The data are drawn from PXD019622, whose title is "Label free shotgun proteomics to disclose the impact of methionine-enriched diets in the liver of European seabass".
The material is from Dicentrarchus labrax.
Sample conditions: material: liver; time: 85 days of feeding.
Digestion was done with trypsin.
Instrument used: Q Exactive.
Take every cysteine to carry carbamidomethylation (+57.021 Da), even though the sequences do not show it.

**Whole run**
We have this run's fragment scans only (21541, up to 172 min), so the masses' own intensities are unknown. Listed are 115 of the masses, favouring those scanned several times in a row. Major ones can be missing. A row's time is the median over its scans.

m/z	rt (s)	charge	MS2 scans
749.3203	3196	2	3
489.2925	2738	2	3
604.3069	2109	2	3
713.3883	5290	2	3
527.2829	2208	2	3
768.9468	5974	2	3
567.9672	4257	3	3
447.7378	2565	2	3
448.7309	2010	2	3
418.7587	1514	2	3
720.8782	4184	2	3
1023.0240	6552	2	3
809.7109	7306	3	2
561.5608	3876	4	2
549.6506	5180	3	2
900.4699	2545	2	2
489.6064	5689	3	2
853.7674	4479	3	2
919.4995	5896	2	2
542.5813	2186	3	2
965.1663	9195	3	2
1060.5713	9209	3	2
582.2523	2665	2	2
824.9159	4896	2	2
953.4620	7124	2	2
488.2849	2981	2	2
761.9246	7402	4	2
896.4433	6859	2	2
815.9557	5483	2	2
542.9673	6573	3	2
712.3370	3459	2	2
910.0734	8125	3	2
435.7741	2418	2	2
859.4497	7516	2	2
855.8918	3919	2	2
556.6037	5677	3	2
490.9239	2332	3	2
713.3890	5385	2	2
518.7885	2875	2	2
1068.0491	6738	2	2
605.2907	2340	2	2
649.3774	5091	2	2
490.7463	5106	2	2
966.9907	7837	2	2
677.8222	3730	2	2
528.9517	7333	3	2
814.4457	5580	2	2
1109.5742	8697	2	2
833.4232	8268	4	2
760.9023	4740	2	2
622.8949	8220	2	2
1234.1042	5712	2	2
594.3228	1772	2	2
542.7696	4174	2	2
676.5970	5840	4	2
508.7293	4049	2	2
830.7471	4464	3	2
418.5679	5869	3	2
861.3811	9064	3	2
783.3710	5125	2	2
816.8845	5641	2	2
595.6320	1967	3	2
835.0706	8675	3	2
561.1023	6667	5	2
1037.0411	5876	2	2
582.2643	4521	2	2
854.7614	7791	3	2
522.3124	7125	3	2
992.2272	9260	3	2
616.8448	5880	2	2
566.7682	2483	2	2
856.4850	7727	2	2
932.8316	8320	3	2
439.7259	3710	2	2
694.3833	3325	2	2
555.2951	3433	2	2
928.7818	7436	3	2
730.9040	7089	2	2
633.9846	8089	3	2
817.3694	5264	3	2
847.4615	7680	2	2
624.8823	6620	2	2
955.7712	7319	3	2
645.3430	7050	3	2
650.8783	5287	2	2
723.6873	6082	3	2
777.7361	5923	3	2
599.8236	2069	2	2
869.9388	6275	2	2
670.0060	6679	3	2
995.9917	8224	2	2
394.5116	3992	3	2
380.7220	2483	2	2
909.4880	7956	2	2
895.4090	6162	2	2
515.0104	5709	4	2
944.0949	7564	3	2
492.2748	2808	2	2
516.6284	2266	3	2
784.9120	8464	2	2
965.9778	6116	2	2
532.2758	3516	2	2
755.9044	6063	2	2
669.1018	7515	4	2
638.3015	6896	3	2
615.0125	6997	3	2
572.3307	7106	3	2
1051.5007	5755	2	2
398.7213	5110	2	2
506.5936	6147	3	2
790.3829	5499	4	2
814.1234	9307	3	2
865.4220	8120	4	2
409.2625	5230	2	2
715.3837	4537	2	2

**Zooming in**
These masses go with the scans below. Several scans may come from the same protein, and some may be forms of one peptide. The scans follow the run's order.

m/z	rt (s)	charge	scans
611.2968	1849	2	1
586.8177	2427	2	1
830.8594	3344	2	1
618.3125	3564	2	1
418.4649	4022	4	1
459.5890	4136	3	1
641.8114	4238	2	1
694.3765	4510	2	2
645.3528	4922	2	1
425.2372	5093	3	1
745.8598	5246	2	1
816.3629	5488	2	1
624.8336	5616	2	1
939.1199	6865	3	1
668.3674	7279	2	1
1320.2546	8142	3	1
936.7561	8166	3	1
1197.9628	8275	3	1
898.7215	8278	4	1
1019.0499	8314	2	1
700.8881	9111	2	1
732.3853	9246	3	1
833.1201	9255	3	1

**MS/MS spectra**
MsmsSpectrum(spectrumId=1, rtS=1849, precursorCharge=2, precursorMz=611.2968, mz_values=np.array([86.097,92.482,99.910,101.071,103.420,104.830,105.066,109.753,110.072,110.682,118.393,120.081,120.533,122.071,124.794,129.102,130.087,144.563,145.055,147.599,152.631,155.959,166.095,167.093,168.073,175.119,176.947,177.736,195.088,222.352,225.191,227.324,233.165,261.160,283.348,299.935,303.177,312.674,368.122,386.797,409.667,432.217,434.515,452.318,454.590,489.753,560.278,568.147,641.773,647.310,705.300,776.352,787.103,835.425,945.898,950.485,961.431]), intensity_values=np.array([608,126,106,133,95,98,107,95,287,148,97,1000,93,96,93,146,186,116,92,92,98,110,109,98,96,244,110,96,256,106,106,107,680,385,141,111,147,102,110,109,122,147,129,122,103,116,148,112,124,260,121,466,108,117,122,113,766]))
Sequences that fit: {"LFGQESQEQR": "firm"}
Interpreted peaks:
- imm L/I, 86.10
- imm Q, 101.07
- imm F, 120.08
- y1, 175.12
- a2, 233.17
- b2, 261.16
- y2, 303.18
- y3, 432.22
- y4, 560.28
- y5, 647.31
- y6, 776.35
- y8, 961.43

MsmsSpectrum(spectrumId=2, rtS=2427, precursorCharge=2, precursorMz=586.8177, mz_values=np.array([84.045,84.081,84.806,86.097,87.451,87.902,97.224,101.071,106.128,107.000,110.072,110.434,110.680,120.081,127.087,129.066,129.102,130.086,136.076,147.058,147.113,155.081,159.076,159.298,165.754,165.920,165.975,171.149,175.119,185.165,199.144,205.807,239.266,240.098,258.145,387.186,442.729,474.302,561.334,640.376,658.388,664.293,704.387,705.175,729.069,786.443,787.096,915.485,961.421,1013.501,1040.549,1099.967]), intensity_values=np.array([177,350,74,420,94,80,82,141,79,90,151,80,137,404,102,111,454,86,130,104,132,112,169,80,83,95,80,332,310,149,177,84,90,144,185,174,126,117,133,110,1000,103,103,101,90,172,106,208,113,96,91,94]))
Sequences that fit: {"TGVEQPSSVLR": "firm"}
Interpreted peaks:
- imm E-H2O, 84.05
- imm L/I, 86.10
- imm Q, 101.07
- b2, 159.08
- y1, 175.12
- b3, 258.15
- b4, 387.19
- y4, 474.30
- y5, 561.33
- y6-H2O, 640.38
- y6, 658.39
- y7, 786.44
- y8, 915.49

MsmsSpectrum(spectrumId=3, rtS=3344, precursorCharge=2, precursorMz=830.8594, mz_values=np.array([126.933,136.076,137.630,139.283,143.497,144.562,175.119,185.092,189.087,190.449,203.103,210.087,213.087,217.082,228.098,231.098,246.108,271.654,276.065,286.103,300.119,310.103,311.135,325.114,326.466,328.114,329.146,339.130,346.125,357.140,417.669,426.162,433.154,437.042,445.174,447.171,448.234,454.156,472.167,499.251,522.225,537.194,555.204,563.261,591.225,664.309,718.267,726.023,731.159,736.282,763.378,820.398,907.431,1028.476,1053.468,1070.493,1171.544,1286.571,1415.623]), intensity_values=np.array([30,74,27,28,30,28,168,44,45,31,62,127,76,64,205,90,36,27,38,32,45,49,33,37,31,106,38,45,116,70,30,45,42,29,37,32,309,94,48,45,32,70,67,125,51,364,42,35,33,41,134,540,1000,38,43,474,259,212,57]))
Sequences that fit: {"GSTEDTYSGVTDCIR": "firm"}
Interpreted peaks:
- imm Y, 136.08
- y1, 175.12
- int. ST, 189.09
- int. TE-CO, 203.10
- int. TE-H2O, 213.09
- int. DT, 217.08
- b3-H2O, 228.10
- int. TE, 231.10
- b3, 246.11
- int. DC, 276.07
- int. TED-H2O, 328.11
- int. TED, 346.13
- b4-H2O, 357.14
- int. STED, 433.15
- int. TEDT, 447.17
- y3, 448.23
- b5-H2O, 472.17
- y4, 563.26
- b6, 591.23
- y5, 664.31
- b7-H2O, 736.28
- y6, 763.38
- y7, 820.40
- y8, 907.43
- y9-NH3, 1053.47
- y9, 1070.49
- y10, 1171.54
- y11, 1286.57
- y12, 1415.62

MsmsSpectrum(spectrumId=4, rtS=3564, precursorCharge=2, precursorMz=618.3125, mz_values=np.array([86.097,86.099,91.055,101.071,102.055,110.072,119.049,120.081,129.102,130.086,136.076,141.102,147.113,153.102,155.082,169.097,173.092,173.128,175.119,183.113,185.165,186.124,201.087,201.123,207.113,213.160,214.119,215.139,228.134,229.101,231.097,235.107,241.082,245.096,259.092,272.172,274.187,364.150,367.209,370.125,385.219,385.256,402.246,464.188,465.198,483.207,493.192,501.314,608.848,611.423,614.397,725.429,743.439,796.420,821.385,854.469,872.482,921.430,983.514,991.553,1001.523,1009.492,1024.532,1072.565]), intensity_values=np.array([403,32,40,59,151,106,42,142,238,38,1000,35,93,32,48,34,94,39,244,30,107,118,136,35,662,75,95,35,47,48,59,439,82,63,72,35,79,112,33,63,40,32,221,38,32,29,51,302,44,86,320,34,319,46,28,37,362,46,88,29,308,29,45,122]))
Sequences that fit: {"YAEEELVQVR": "good"}
Interpreted peaks:
- imm L/I, 86.10
- imm Q, 101.07
- imm E, 102.06
- imm Y, 136.08
- int. AE-CO, 173.09
- y1, 175.12
- int. LV-CO, 185.17
- int. AE, 201.09
- a2, 207.11
- int. LV, 213.16
- int. VQ, 228.13
- int. EE-CO, 231.10
- b2, 235.11
- int. EE-H2O, 241.08
- int. EE, 259.09
- y2, 274.19
- b3, 364.15
- y3-NH3, 385.22
- y3, 402.25
- a4, 465.20
- b4, 493.19
- y4, 501.31
- y5, 614.40
- y6-H2O, 725.43
- y6, 743.44
- y7-H2O, 854.47
- y7, 872.48
- y8-H2O, 983.51
- y8, 1001.52
- y9, 1072.57

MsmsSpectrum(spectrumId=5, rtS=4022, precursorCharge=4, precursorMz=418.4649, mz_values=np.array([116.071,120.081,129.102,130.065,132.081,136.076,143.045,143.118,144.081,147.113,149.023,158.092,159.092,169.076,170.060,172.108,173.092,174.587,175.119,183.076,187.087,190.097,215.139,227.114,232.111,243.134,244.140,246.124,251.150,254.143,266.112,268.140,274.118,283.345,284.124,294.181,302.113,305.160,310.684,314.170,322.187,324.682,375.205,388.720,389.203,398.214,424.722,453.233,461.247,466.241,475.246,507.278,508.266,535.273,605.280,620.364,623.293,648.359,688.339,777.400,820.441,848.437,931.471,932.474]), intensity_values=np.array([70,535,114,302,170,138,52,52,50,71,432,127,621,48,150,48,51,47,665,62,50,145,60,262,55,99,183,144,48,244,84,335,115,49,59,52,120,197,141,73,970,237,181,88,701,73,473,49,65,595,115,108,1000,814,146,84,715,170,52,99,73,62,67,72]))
Sequences that fit: {"SRPGHLEATVDWFR": "firm"}
Interpreted peaks:
- imm F, 120.08
- y1-NH3, 158.09
- imm W, 159.09
- int. AT, 173.09
- y1, 175.12
- int. LE-CO, 215.14
- b2-NH3, 227.11
- int. LE, 243.13
- b2, 244.14
- y3-NH3++, 246.12
- int. HL, 251.15
- b5++, 268.14
- int. DW-CO, 274.12
- int. DW, 302.11
- y2-NH3, 305.16
- int. LEA, 314.17
- y2, 322.19
- b6++, 324.68
- b7++, 389.20
- b4, 398.21
- b8++, 424.72
- b9-H2O++, 466.24
- b9++, 475.25
- a5, 507.28
- y3, 508.27
- b5, 535.27
- y4-H2O, 605.28
- a6, 620.36
- y4, 623.29
- b6, 648.36
- b7, 777.40
- a8, 820.44
- b8, 848.44
- b9-H2O, 931.47
- b9-H2O iso1, 932.47

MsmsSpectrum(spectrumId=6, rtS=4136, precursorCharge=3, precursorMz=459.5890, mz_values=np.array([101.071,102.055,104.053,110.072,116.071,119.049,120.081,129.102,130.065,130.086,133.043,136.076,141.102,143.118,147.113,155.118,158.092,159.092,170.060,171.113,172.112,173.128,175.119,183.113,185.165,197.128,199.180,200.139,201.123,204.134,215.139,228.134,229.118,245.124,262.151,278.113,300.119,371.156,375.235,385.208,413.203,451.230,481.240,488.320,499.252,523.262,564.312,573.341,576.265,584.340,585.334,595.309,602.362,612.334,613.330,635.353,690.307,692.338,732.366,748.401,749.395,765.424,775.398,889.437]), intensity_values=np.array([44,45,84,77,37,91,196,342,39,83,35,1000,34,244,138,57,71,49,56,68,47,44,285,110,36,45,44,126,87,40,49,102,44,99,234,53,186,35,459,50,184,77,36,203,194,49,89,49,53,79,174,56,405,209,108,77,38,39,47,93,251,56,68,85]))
Sequences that fit: {"KAPSDLYNIISR": "firm"}
Interpreted peaks:
- imm Y, 136.08
- y1-NH3, 158.09
- int. IS-CO, 173.13
- y1, 175.12
- b2-NH3, 183.11
- b2, 200.14
- int. IS, 201.12
- int. NI, 228.13
- int. DL, 229.12
- y2-NH3, 245.12
- y2, 262.15
- int. YN, 278.11
- int. PSD, 300.12
- int. APSD, 371.16
- y3, 375.24
- int. PSDL, 413.20
- b5-H2O, 481.24
- y4, 488.32
- b5, 499.25
- int. PSDLY, 576.27
- a6, 584.34
- y5-NH3, 585.33
- b6-NH3, 595.31
- y5, 602.36
- b6, 612.33
- int. PSDLYN, 690.31
- y6-NH3, 748.40
- y6, 765.42
- b7, 775.40
- b8, 889.44

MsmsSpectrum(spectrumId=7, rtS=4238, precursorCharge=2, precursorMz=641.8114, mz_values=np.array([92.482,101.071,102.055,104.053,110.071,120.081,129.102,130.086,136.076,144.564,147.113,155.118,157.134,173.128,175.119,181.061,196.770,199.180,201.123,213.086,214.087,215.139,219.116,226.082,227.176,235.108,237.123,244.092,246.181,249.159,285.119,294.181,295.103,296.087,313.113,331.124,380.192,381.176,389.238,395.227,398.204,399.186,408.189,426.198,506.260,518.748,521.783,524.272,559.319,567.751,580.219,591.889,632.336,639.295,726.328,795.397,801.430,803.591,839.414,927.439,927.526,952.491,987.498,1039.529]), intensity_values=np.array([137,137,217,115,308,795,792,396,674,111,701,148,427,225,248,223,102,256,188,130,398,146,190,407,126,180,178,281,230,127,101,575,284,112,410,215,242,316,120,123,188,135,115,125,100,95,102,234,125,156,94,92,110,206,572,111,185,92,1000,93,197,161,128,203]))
Sequences that fit: {"ENSILSDETFK": "firm"}
Interpreted peaks:
- a1, 102.06
- imm F, 120.08
- y1-H2O, 129.10
- y1-NH3, 130.09
- y1, 147.11
- int. SI-CO, 173.13
- int. IL-CO, 199.18
- int. SI, 201.12
- b2-H2O, 226.08
- int. IL, 227.18
- b2, 244.09
- y2, 294.18
- b3-H2O, 313.11
- b3, 331.12
- y3, 395.23
- b4-H2O, 426.20
- y4-H2O, 506.26
- y4, 524.27
- y5, 639.30
- y6, 726.33
- y7, 839.41
- y8, 952.49
- y9, 1039.53

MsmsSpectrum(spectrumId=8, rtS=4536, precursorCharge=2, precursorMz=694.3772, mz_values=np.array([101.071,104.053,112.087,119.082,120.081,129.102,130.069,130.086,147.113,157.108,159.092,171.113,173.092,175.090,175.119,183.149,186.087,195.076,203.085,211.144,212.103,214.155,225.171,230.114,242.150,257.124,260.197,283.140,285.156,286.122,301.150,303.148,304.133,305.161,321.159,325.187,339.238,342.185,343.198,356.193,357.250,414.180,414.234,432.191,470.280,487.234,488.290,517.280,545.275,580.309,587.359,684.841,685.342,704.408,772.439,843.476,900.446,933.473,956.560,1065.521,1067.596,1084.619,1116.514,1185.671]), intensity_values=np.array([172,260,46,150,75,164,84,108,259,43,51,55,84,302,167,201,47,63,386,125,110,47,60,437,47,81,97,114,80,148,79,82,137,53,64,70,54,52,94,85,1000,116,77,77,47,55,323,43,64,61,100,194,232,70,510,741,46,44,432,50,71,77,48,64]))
Sequences that fit: {"MATQLAGQVMPIK": "firm"}
Interpreted peaks:
- imm Q, 101.07
- imm M, 104.05
- y1-H2O, 129.10
- y1-NH3, 130.09
- y1, 147.11
- int. AT, 173.09
- a2, 175.09
- int. PI-CO, 183.15
- int. GQ, 186.09
- b2, 203.09
- int. PI, 211.14
- int. TQ-H2O, 212.10
- int. QL-CO, 214.16
- int. TQ, 230.11
- int. QL, 242.15
- int. AGQ, 257.12
- y2, 260.20
- int. ATQ-H2O, 283.14
- int. GQV, 285.16
- b3-H2O, 286.12
- int. ATQ, 301.15
- b3, 304.13
- int. TQL-H2O, 325.19
- y3-H2O, 339.24
- int. MPI, 342.19
- int. TQL, 343.20
- int. AGQV, 356.19
- y3, 357.25
- b4-H2O, 414.18
- int. ATQL, 414.23
- b4, 432.19
- y4-H2O, 470.28
- y4, 488.29
- a5, 517.28
- b5, 545.28
- y5, 587.36
- y7, 772.44
- y8, 843.48
- y9, 956.56
- y10-NH3, 1067.60
- y10, 1084.62
- y11, 1185.67

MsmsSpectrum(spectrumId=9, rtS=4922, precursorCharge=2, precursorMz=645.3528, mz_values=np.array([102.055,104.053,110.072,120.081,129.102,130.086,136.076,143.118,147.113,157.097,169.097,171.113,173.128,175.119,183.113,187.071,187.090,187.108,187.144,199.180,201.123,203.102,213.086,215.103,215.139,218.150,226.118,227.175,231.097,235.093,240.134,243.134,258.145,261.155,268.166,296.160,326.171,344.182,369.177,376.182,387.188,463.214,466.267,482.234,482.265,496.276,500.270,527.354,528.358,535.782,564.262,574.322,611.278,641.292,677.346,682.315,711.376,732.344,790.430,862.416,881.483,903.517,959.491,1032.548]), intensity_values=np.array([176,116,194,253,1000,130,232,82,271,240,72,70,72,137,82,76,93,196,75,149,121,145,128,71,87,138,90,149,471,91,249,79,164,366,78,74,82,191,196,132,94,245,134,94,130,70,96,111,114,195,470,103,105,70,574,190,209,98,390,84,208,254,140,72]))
Sequences that fit: {"GVTELLLTSDNK": "firm"}
Interpreted peaks:
- imm E, 102.06
- a2, 129.10
- y1-NH3, 130.09
- y1, 147.11
- b2, 157.10
- int. VT-CO, 173.13
- int. VT-H2O, 183.11
- int. LT-CO, 187.14
- int. LL-CO, 199.18
- int. VT, 201.12
- int. TE-CO, 203.10
- int. TE-H2O, 213.09
- int. LT, 215.14
- int. LL, 227.18
- int. TE, 231.10
- b3-H2O, 240.13
- int. EL, 243.13
- b3, 258.15
- y2, 261.16
- int. TEL-H2O, 326.17
- int. TEL, 344.18
- b4-H2O, 369.18
- y3, 376.18
- b4, 387.19
- y4, 463.21
- b5-H2O, 482.27
- b5, 500.27
- y5, 564.26
- y6, 677.35
- y7, 790.43
- y8, 903.52
- y9, 1032.55

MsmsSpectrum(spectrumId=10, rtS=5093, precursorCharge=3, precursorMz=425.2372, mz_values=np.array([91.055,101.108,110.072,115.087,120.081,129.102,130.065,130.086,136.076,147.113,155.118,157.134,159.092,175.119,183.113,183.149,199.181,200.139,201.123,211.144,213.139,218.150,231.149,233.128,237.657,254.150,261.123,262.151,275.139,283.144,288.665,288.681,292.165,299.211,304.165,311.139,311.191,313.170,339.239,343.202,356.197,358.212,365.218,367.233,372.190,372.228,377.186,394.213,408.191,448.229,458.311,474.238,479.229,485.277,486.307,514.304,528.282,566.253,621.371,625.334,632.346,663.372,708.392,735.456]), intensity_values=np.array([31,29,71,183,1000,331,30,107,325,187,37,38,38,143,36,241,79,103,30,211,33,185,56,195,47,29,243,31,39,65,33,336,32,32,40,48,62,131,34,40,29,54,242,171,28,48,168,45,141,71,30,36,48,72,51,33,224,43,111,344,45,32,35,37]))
Sequences that fit: {"YKPLFPYFAK": "firm"}
Interpreted peaks:
- imm K, 101.11
- imm F, 120.08
- y1-H2O, 129.10
- y1-NH3, 130.09
- imm Y, 136.08
- y1, 147.11
- y3++, 183.11
- int. PL-CO, 183.15
- y2-H2O, 200.14
- y2-NH3, 201.12
- int. PL, 211.14
- y2, 218.15
- int. PY-CO, 233.13
- int. PY, 261.12
- b2-NH3, 275.14
- int. YF-CO, 283.14
- b2, 292.17
- int. YF, 311.14
- y5++, 313.17
- int. KPL, 339.24
- int. PLF, 358.21
- y3, 365.22
- b3-NH3, 372.19
- int. FPY, 408.19
- int. PYFA, 479.23
- b4-NH3, 485.28
- int. KPLF, 486.31
- y4, 528.28
- y5, 625.33
- b5-NH3, 632.35

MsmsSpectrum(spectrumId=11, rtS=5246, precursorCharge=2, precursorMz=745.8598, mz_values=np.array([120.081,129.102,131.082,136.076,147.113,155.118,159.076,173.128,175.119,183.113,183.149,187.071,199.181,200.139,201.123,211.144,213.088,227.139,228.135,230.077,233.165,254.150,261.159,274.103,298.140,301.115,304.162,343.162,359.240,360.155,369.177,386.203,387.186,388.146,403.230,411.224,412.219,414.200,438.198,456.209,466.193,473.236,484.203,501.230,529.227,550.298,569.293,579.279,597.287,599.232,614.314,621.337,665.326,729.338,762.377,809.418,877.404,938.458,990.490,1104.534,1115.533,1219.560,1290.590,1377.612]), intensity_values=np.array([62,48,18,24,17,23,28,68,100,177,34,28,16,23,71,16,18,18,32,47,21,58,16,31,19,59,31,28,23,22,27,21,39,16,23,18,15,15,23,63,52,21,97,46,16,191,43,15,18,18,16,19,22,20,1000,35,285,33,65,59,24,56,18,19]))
Sequences that fit: {"LSADNLDPDFVER": "firm"}
Interpreted peaks:
- imm F, 120.08
- int. SA-CO, 131.08
- int. SA, 159.08
- a2, 173.13
- y1, 175.12
- b2-H2O, 183.11
- int. AD, 187.07
- int. NL-CO, 200.14
- b2, 201.12
- int. DP, 213.09
- int. NL, 228.14
- int. DN, 230.08
- b3-H2O, 254.15
- int. SAD, 274.10
- int. ADN, 301.12
- y2, 304.16
- int. DNL, 343.16
- int. PDF, 360.16
- b4-H2O, 369.18
- y3-NH3, 386.20
- b4, 387.19
- int. SADN, 388.15
- y3, 403.23
- int. ADNL, 414.20
- a5, 473.24
- b5-NH3, 484.20
- b5, 501.23
- y4, 550.30
- b6-NH3, 597.29
- b6, 614.31
- y5, 665.33
- b7, 729.34
- y6, 762.38
- y7, 877.40
- y8, 990.49
- y9, 1104.53
- y10, 1219.56
- y11, 1290.59

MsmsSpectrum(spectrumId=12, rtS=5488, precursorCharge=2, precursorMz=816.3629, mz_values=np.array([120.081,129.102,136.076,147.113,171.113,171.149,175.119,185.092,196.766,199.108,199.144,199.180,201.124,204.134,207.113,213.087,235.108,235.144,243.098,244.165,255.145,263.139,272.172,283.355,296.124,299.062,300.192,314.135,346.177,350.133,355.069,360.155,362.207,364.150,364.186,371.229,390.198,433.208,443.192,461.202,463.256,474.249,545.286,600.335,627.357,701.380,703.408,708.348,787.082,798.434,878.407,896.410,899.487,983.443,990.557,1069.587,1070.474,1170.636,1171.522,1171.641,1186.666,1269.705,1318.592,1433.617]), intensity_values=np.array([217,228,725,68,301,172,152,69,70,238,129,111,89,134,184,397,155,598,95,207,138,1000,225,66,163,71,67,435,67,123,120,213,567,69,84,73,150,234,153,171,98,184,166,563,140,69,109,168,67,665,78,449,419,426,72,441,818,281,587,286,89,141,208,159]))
Sequences that fit: {"TPDFTSSGMYAAMPR": "firm"}
Interpreted peaks:
- imm F, 120.08
- imm Y, 136.08
- a2, 171.11
- y1, 175.12
- b2, 199.11
- y2-NH3, 255.15
- y2, 272.17
- b3-H2O, 296.12
- b3, 314.14
- int. PDF, 360.16
- int. DFT, 364.15
- a4, 433.21
- b4-H2O, 443.19
- b4, 461.20
- y4, 474.25
- y5, 545.29
- y6, 708.35
- y8, 896.41
- y9, 983.44
- y10, 1070.47
- y11, 1171.52
- y12, 1318.59
- y13, 1433.62
Further peaks fit a co-eluting peptide: YVVVTGITPTPLGEGK (2+, m/z 815.96): y1 147.11, y2 204.13, b2 263.14, b3 362.21, y4 390.20, y6 600.34, y7 701.38, y8 798.43, y9 899.49, y11 1069.59, y12 1170.64, y13 1269.71

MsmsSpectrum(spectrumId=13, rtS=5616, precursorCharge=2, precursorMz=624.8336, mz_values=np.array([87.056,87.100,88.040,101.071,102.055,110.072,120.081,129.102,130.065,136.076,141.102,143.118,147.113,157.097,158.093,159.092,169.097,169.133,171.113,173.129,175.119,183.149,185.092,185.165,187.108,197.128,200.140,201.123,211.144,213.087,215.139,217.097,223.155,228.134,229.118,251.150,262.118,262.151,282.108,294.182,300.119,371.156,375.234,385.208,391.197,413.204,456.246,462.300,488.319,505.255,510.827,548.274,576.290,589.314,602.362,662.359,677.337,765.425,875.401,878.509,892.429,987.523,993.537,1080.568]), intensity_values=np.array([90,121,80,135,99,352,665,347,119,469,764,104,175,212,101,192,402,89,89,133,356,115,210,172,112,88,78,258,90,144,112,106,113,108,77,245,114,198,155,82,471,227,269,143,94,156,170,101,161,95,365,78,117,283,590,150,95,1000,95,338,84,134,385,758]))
Against scan 6, the neutral mass is about 128.09 Da lighter. Recurring here: that scan's y1, y2, y3, y4, y5 and y6. Shifted by that mass: that scan's b5 to 371.16 (b4 here).
Sequences that fit: {"APSDLYNIISR": "firm"}
Interpreted peaks:
- imm N, 87.06
- imm D, 88.04
- imm Y, 136.08
- a2, 141.10
- int. PS-CO, 157.10
- y1-NH3, 158.09
- b2, 169.10
- int. IS-CO, 173.13
- y1, 175.12
- int. PS, 185.09
- int. IS, 201.12
- a3, 228.13
- int. DL, 229.12
- y2, 262.15
- int. PSD-H2O, 282.11
- int. PSD, 300.12
- b4, 371.16
- y3, 375.23
- int. LYN, 391.20
- int. PSDL, 413.20
- y4, 488.32
- y10++, 589.31
- y5, 602.36
- y6, 765.43
- y7, 878.51
- b9, 987.52
- y8, 993.54
- y9, 1080.57

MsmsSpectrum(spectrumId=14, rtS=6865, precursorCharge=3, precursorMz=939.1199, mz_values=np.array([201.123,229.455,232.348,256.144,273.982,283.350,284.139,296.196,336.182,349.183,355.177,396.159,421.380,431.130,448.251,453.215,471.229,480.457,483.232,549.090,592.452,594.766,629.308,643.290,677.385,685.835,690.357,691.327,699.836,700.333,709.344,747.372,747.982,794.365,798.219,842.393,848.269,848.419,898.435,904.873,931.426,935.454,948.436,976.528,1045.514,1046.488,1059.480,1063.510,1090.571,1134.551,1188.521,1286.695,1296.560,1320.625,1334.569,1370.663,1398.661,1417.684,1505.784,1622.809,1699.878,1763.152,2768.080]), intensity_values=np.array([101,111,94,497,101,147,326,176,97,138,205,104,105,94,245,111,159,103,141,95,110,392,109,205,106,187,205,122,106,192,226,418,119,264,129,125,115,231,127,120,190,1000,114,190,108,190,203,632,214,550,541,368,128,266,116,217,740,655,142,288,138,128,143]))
Sequences that fit: no reliable match

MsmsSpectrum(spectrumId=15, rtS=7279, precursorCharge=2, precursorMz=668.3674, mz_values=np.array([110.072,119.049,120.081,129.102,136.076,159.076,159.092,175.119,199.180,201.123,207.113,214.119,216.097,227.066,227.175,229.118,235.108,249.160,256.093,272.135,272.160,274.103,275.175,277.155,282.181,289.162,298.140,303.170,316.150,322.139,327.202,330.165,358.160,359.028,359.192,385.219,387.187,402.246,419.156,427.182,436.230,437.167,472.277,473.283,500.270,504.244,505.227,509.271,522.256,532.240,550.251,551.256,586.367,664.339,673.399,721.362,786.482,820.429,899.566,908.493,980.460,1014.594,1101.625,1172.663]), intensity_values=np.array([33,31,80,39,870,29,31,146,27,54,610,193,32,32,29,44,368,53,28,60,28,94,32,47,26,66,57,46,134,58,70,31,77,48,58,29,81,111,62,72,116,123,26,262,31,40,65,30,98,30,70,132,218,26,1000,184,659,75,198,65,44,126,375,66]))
Sequences that fit: {"YASDLLSLALNR": "firm"}
Interpreted peaks:
- imm Y, 136.08
- int. AS, 159.08
- y1, 175.12
- int. LL-CO, 199.18
- int. LS, 201.12
- a2, 207.11
- int. LL, 227.18
- int. DL, 229.12
- b2, 235.11
- int. ASD-H2O, 256.09
- y2-NH3, 272.14
- int. SLA, 272.16
- int. ASD, 274.10
- y2, 289.16
- int. SDL-H2O, 298.14
- int. SDL, 316.15
- b3, 322.14
- y3-NH3, 385.22
- int. ASDL, 387.19
- y3, 402.25
- b4-H2O, 419.16
- b4, 437.17
- y4, 473.28
- a5, 522.26
- b5-H2O, 532.24
- b5, 550.25
- y5, 586.37
- y6, 673.40
- y7, 786.48
- y8, 899.57
- y9, 1014.59
- y10, 1101.63
- y11, 1172.66

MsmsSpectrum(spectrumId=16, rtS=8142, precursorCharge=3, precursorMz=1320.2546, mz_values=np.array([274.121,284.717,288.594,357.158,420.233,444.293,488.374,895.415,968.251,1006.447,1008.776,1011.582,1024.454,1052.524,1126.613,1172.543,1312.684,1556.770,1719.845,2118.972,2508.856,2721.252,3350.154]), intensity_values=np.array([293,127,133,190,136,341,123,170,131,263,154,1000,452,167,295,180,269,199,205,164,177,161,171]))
Sequences that fit: {"AVEEEHVTEPMQQECPVCSYNEWDPLEEVIVGR": "tentative"}
Interpreted peaks:
- int. PMQ, 357.16
- y4, 444.29
- b8, 895.42
- b9-H2O, 1006.45
- y9, 1011.58
- b9, 1024.45
- y10, 1126.61
- y11, 1312.68

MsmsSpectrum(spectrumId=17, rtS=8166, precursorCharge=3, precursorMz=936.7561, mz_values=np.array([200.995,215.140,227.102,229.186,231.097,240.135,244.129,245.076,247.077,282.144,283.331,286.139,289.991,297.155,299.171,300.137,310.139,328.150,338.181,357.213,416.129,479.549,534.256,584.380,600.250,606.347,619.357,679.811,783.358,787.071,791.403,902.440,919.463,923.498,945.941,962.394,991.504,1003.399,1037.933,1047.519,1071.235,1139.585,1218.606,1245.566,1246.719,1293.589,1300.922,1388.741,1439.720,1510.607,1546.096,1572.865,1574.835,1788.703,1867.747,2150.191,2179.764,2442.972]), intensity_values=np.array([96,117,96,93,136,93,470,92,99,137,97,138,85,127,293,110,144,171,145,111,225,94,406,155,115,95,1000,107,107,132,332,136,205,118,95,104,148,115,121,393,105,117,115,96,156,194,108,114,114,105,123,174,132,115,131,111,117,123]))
Sequences that fit: {"TEPMAWNETGDLGLDMGAQGDPLAYR": "good"}
Interpreted peaks:
- b2, 231.10
- int. GDL, 286.14
- int. PMA, 300.14
- b3-H2O, 310.14
- b3, 328.15
- y2, 338.18
- y5, 619.36
- y7, 791.40
- y8-NH3, 902.44
- y8, 919.46
- y10, 1047.52
- y12, 1293.59

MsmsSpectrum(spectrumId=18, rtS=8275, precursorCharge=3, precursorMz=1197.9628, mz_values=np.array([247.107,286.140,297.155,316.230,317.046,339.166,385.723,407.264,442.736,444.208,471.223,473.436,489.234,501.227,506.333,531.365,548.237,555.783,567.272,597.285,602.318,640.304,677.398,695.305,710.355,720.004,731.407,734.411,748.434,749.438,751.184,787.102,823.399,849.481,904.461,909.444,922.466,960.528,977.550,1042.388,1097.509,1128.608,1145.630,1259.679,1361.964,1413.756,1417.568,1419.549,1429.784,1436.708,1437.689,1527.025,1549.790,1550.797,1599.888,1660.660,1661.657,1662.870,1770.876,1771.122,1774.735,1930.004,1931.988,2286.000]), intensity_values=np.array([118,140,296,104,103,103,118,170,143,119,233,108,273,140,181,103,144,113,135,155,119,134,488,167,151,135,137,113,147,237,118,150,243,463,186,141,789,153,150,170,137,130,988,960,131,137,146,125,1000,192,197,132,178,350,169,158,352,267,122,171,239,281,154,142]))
Sequences that fit: {"FAAEEFKVPSATSAIITNDGIGINPAQTAGNVFLK": "firm"}
Interpreted peaks:
- int. DGI, 286.14
- int. PAQ, 297.16
- y3, 407.26
- int. ITND, 444.21
- y4, 506.33
- b5, 548.24
- y6, 677.40
- b6, 695.31
- y7-NH3, 731.41
- y7, 748.43
- b7, 823.40
- y8, 849.48
- b8-H2O, 904.46
- b8, 922.47
- y9, 977.55
- y11-NH3, 1128.61
- y11, 1145.63
- y12, 1259.68
- y14, 1429.78
- b14, 1436.71
- b15, 1549.79
- y16, 1599.89
- b16, 1662.87
- y19, 1930.00

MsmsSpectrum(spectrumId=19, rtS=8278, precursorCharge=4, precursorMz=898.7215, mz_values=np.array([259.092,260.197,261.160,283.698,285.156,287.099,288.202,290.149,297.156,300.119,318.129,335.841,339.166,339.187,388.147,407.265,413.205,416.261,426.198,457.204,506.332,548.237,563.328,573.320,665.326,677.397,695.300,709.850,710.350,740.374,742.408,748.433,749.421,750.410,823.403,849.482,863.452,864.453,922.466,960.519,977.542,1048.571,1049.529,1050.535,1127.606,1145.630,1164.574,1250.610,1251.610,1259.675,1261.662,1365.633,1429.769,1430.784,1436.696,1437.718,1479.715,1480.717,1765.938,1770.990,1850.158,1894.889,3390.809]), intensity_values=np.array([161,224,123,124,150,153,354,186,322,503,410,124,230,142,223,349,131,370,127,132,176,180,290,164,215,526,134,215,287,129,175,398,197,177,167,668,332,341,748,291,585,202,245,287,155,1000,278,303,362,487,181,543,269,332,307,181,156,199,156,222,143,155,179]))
Same neutral mass as scan 18, in a different charge state and at about the same time. The peaks in common include scan 18's y4, y6, y7, y8, y9, y11, y12 and y14.
Sequences that fit: {"FAAEEFKVPSATSAIITNDGIGINPAQTAGNVFLK": "firm"}
Interpreted peaks:
- int. EE, 259.09
- y2, 260.20
- int. FL, 261.16
- int. GIN, 285.16
- int. NDG, 287.10
- b3, 290.15
- int. PAQ, 297.16
- int. TNDG, 388.15
- y3, 407.27
- y4, 506.33
- b5, 548.24
- y11++, 573.32
- y6, 677.40
- b6, 695.30
- b14-H2O++, 709.85
- b14-NH3++, 710.35
- y7, 748.43
- b7, 823.40
- y8, 849.48
- b8, 922.47
- y9-NH3, 960.52
- y9, 977.54
- y10, 1048.57
- y11, 1145.63
- y12, 1259.68
- y14, 1429.77
- y14 iso1, 1430.78
- b14, 1436.70

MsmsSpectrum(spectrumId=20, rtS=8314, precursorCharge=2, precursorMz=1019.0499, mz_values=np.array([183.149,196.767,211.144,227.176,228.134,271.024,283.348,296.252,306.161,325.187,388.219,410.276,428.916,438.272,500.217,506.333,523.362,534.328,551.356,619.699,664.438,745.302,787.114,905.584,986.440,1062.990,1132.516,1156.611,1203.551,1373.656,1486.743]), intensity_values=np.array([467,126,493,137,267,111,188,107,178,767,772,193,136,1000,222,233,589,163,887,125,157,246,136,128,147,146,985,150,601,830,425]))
Sequences that fit: {"LPINIIGLAPLCENMPSGK": "good"}
Interpreted peaks:
- a2, 183.15
- b2, 211.14
- int. II, 227.18
- int. IN, 228.13
- int. PIN, 325.19
- y4, 388.22
- a4, 410.28
- b4, 438.27
- int. PLCE, 500.22
- a5, 523.36
- b5-NH3, 534.33
- b5, 551.36
- b6, 664.44
- int. PLCENM, 745.30
- b9, 905.58
- y10, 1132.52
- y11, 1203.55
- y13, 1373.66
- y14, 1486.74

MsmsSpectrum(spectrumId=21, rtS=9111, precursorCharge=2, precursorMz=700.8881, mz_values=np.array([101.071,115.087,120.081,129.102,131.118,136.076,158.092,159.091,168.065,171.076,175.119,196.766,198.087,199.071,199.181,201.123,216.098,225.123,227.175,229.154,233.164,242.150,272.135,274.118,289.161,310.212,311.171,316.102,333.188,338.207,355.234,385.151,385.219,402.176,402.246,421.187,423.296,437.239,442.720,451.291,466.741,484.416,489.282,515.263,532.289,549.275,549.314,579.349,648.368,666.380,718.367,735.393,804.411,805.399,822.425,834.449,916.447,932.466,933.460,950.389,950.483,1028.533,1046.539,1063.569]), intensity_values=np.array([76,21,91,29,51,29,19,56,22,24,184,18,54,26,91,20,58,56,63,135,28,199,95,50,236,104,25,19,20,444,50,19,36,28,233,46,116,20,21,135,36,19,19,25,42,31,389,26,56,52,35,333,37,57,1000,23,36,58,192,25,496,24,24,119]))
Sequences that fit: {"(pyro)-QLLLQSWFINR": "firm"}
Interpreted peaks:
- imm Q, 101.07
- imm F, 120.08
- y1-NH3, 158.09
- imm W, 159.09
- y1, 175.12
- int. QS-H2O, 198.09
- int. LL-CO, 199.18
- int. QS, 216.10
- b2, 225.12
- int. LL, 227.18
- int. LQ, 242.15
- y2-NH3, 272.14
- int. SW, 274.12
- y2, 289.16
- a3, 310.21
- b3, 338.21
- int. LLQ, 355.23
- y3-NH3, 385.22
- int. QSW, 402.18
- y3, 402.25
- int. SWF, 421.19
- a4, 423.30
- b4, 451.29
- y7-H2O++, 466.74
- int. LQSW, 515.26
- y8++, 532.29
- y4, 549.31
- b5, 579.35
- b6-H2O, 648.37
- b6, 666.38
- y5-NH3, 718.37
- y5, 735.39
- y6-H2O, 804.41
- y6-NH3, 805.40
- y6, 822.43
- b7-H2O, 834.45
- y7-H2O, 932.47
- y7-NH3, 933.46
- y7, 950.48
- y8-NH3, 1046.54
- y8, 1063.57

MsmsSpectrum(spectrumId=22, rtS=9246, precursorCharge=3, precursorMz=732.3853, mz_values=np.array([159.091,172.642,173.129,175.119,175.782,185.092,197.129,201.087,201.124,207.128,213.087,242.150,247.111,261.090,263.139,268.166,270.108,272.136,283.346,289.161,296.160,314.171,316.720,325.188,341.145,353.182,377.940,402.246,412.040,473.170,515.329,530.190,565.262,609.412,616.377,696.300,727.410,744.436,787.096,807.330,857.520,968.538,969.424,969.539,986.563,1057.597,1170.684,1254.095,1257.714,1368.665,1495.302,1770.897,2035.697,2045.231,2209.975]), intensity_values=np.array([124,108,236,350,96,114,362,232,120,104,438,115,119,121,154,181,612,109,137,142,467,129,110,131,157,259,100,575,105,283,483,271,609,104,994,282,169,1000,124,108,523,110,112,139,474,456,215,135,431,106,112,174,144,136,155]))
Sequences that fit: {"(pyro)-QLAGPDMEISLAELQTILNR": "firm"}
Interpreted peaks:
- int. IS-CO, 173.13
- y1, 175.12
- int. PD-CO, 185.09
- a2, 197.13
- int. AE, 201.09
- int. IS, 201.12
- int. PD, 213.09
- int. LQ, 242.15
- int. ME, 261.09
- a3, 268.17
- int. GPD, 270.11
- y2-NH3, 272.14
- y2, 289.16
- b3, 296.16
- int. LAE, 314.17
- a4, 325.19
- int. AGPD, 341.15
- b4, 353.18
- y3, 402.25
- int. PDME, 473.17
- y4, 515.33
- b6, 565.26
- y5, 616.38
- b7, 696.30
- y6-NH3, 727.41
- y6, 744.44
- b8-H2O, 807.33
- y7, 857.52
- y8-NH3, 969.54
- y8, 986.56
- y9, 1057.60
- y10, 1170.68
- y11, 1257.71

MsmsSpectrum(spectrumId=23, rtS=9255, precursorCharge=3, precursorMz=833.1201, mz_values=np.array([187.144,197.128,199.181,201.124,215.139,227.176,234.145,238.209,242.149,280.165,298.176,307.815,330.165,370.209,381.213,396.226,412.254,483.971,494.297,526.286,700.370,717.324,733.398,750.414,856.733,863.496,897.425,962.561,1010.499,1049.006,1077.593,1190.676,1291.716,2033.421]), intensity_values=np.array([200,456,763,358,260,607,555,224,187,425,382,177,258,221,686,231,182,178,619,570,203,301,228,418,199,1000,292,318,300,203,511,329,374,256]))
Sequences that fit: {"IIIDNMFYPVTLDVLQQIFSK": "firm"}
Interpreted peaks:
- int. TL-CO, 187.14
- int. PV, 197.13
- a2, 199.18
- int. VT, 201.12
- int. TL, 215.14
- b2, 227.18
- y2, 234.15
- int. LQ, 242.15
- int. PVT-H2O, 280.17
- int. PVT, 298.18
- int. TLD, 330.17
- int. LQQ, 370.21
- y3, 381.21
- y4, 494.30
- int. PVTLD, 526.29
- b6, 700.37
- y6, 750.41
- y7, 863.50
- y8, 962.56
- b8, 1010.50
- y9, 1077.59
- y10, 1190.68
- y11, 1291.72

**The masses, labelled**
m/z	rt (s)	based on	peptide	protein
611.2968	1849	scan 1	LFGQESQEQR	snx4
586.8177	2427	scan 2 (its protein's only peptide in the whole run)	TGVEQPSSVLR	C3H1-type domain-containing protein (A0A8C4IE29) (rests on one peptide)
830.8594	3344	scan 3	GSTEDTYSGVTDCIR	slc25a22a
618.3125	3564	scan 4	YAEEELVQVR	stim1a
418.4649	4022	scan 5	SRPGHLEATVDWFR	ppa2
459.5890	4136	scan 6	KAPSDLYNIISR	capn1
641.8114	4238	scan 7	ENSILSDETFK	CMP-N-acetylneuraminate-beta-galactosamide-alpha-2,3-sialyltransferase 1 (A0A8C4H1N4)
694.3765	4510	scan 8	MATQLAGQVMPIK	rpl13
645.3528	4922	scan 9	GVTELLLTSDNK	Beta-galactosidase (A0A8C4EGK3)
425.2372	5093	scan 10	YKPLFPYFAK	iars1
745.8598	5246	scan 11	LSADNLDPDFVER	snx4
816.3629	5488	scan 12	TPDFTSSGMYAAMPR	Glycine amidinotransferase (A0A8C4DNE3)
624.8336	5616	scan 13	APSDLYNIISR	capn1
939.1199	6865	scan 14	unknown	-
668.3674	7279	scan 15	YASDLLSLALNR	3-keto-steroid reductase/17-beta-hydroxysteroid dehydrogenase 7 (A0A8P4GNB8)
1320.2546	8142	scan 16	AVEEEHVTEPMQQECPVCSYNEWDPLEEVIVGR (uncertain)	Glycine amidinotransferase (A0A8C4DNE3), if the peptide is right
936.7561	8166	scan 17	TEPMAWNETGDLGLDMGAQGDPLAYR	Catenin beta-1 (A0A8C4HXS3)
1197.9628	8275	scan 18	FAAEEFKVPSATSAIITNDGIGINPAQTAGNVFLK	ufm1
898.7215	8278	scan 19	FAAEEFKVPSATSAIITNDGIGINPAQTAGNVFLK	ufm1
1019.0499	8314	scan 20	LPINIIGLAPLCENMPSGK	lap3
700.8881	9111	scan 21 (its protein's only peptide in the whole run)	(pyro)-QLLLQSWFINR	ATP6 (rests on one peptide)
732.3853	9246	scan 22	(pyro)-QLAGPDMEISLAELQTILNR	capn1
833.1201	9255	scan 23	IIIDNMFYPVTLDVLQQIFSK	RRM domain-containing protein (A0A8C4E3B1)

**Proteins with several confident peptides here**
- Scans 1 and 11: 2 peptides of PX domain-containing protein (snx4, A0A8C4EZA6). These scans cover residues 128-140 and 349-358 of its 438 residues.
- Scans 6, 13 and 22: 3 peptides of Calpain-1 catalytic subunit (capn1, A0A8C4HFM4). These scans cover residues 225-236 and 546-565 of its 748 residues.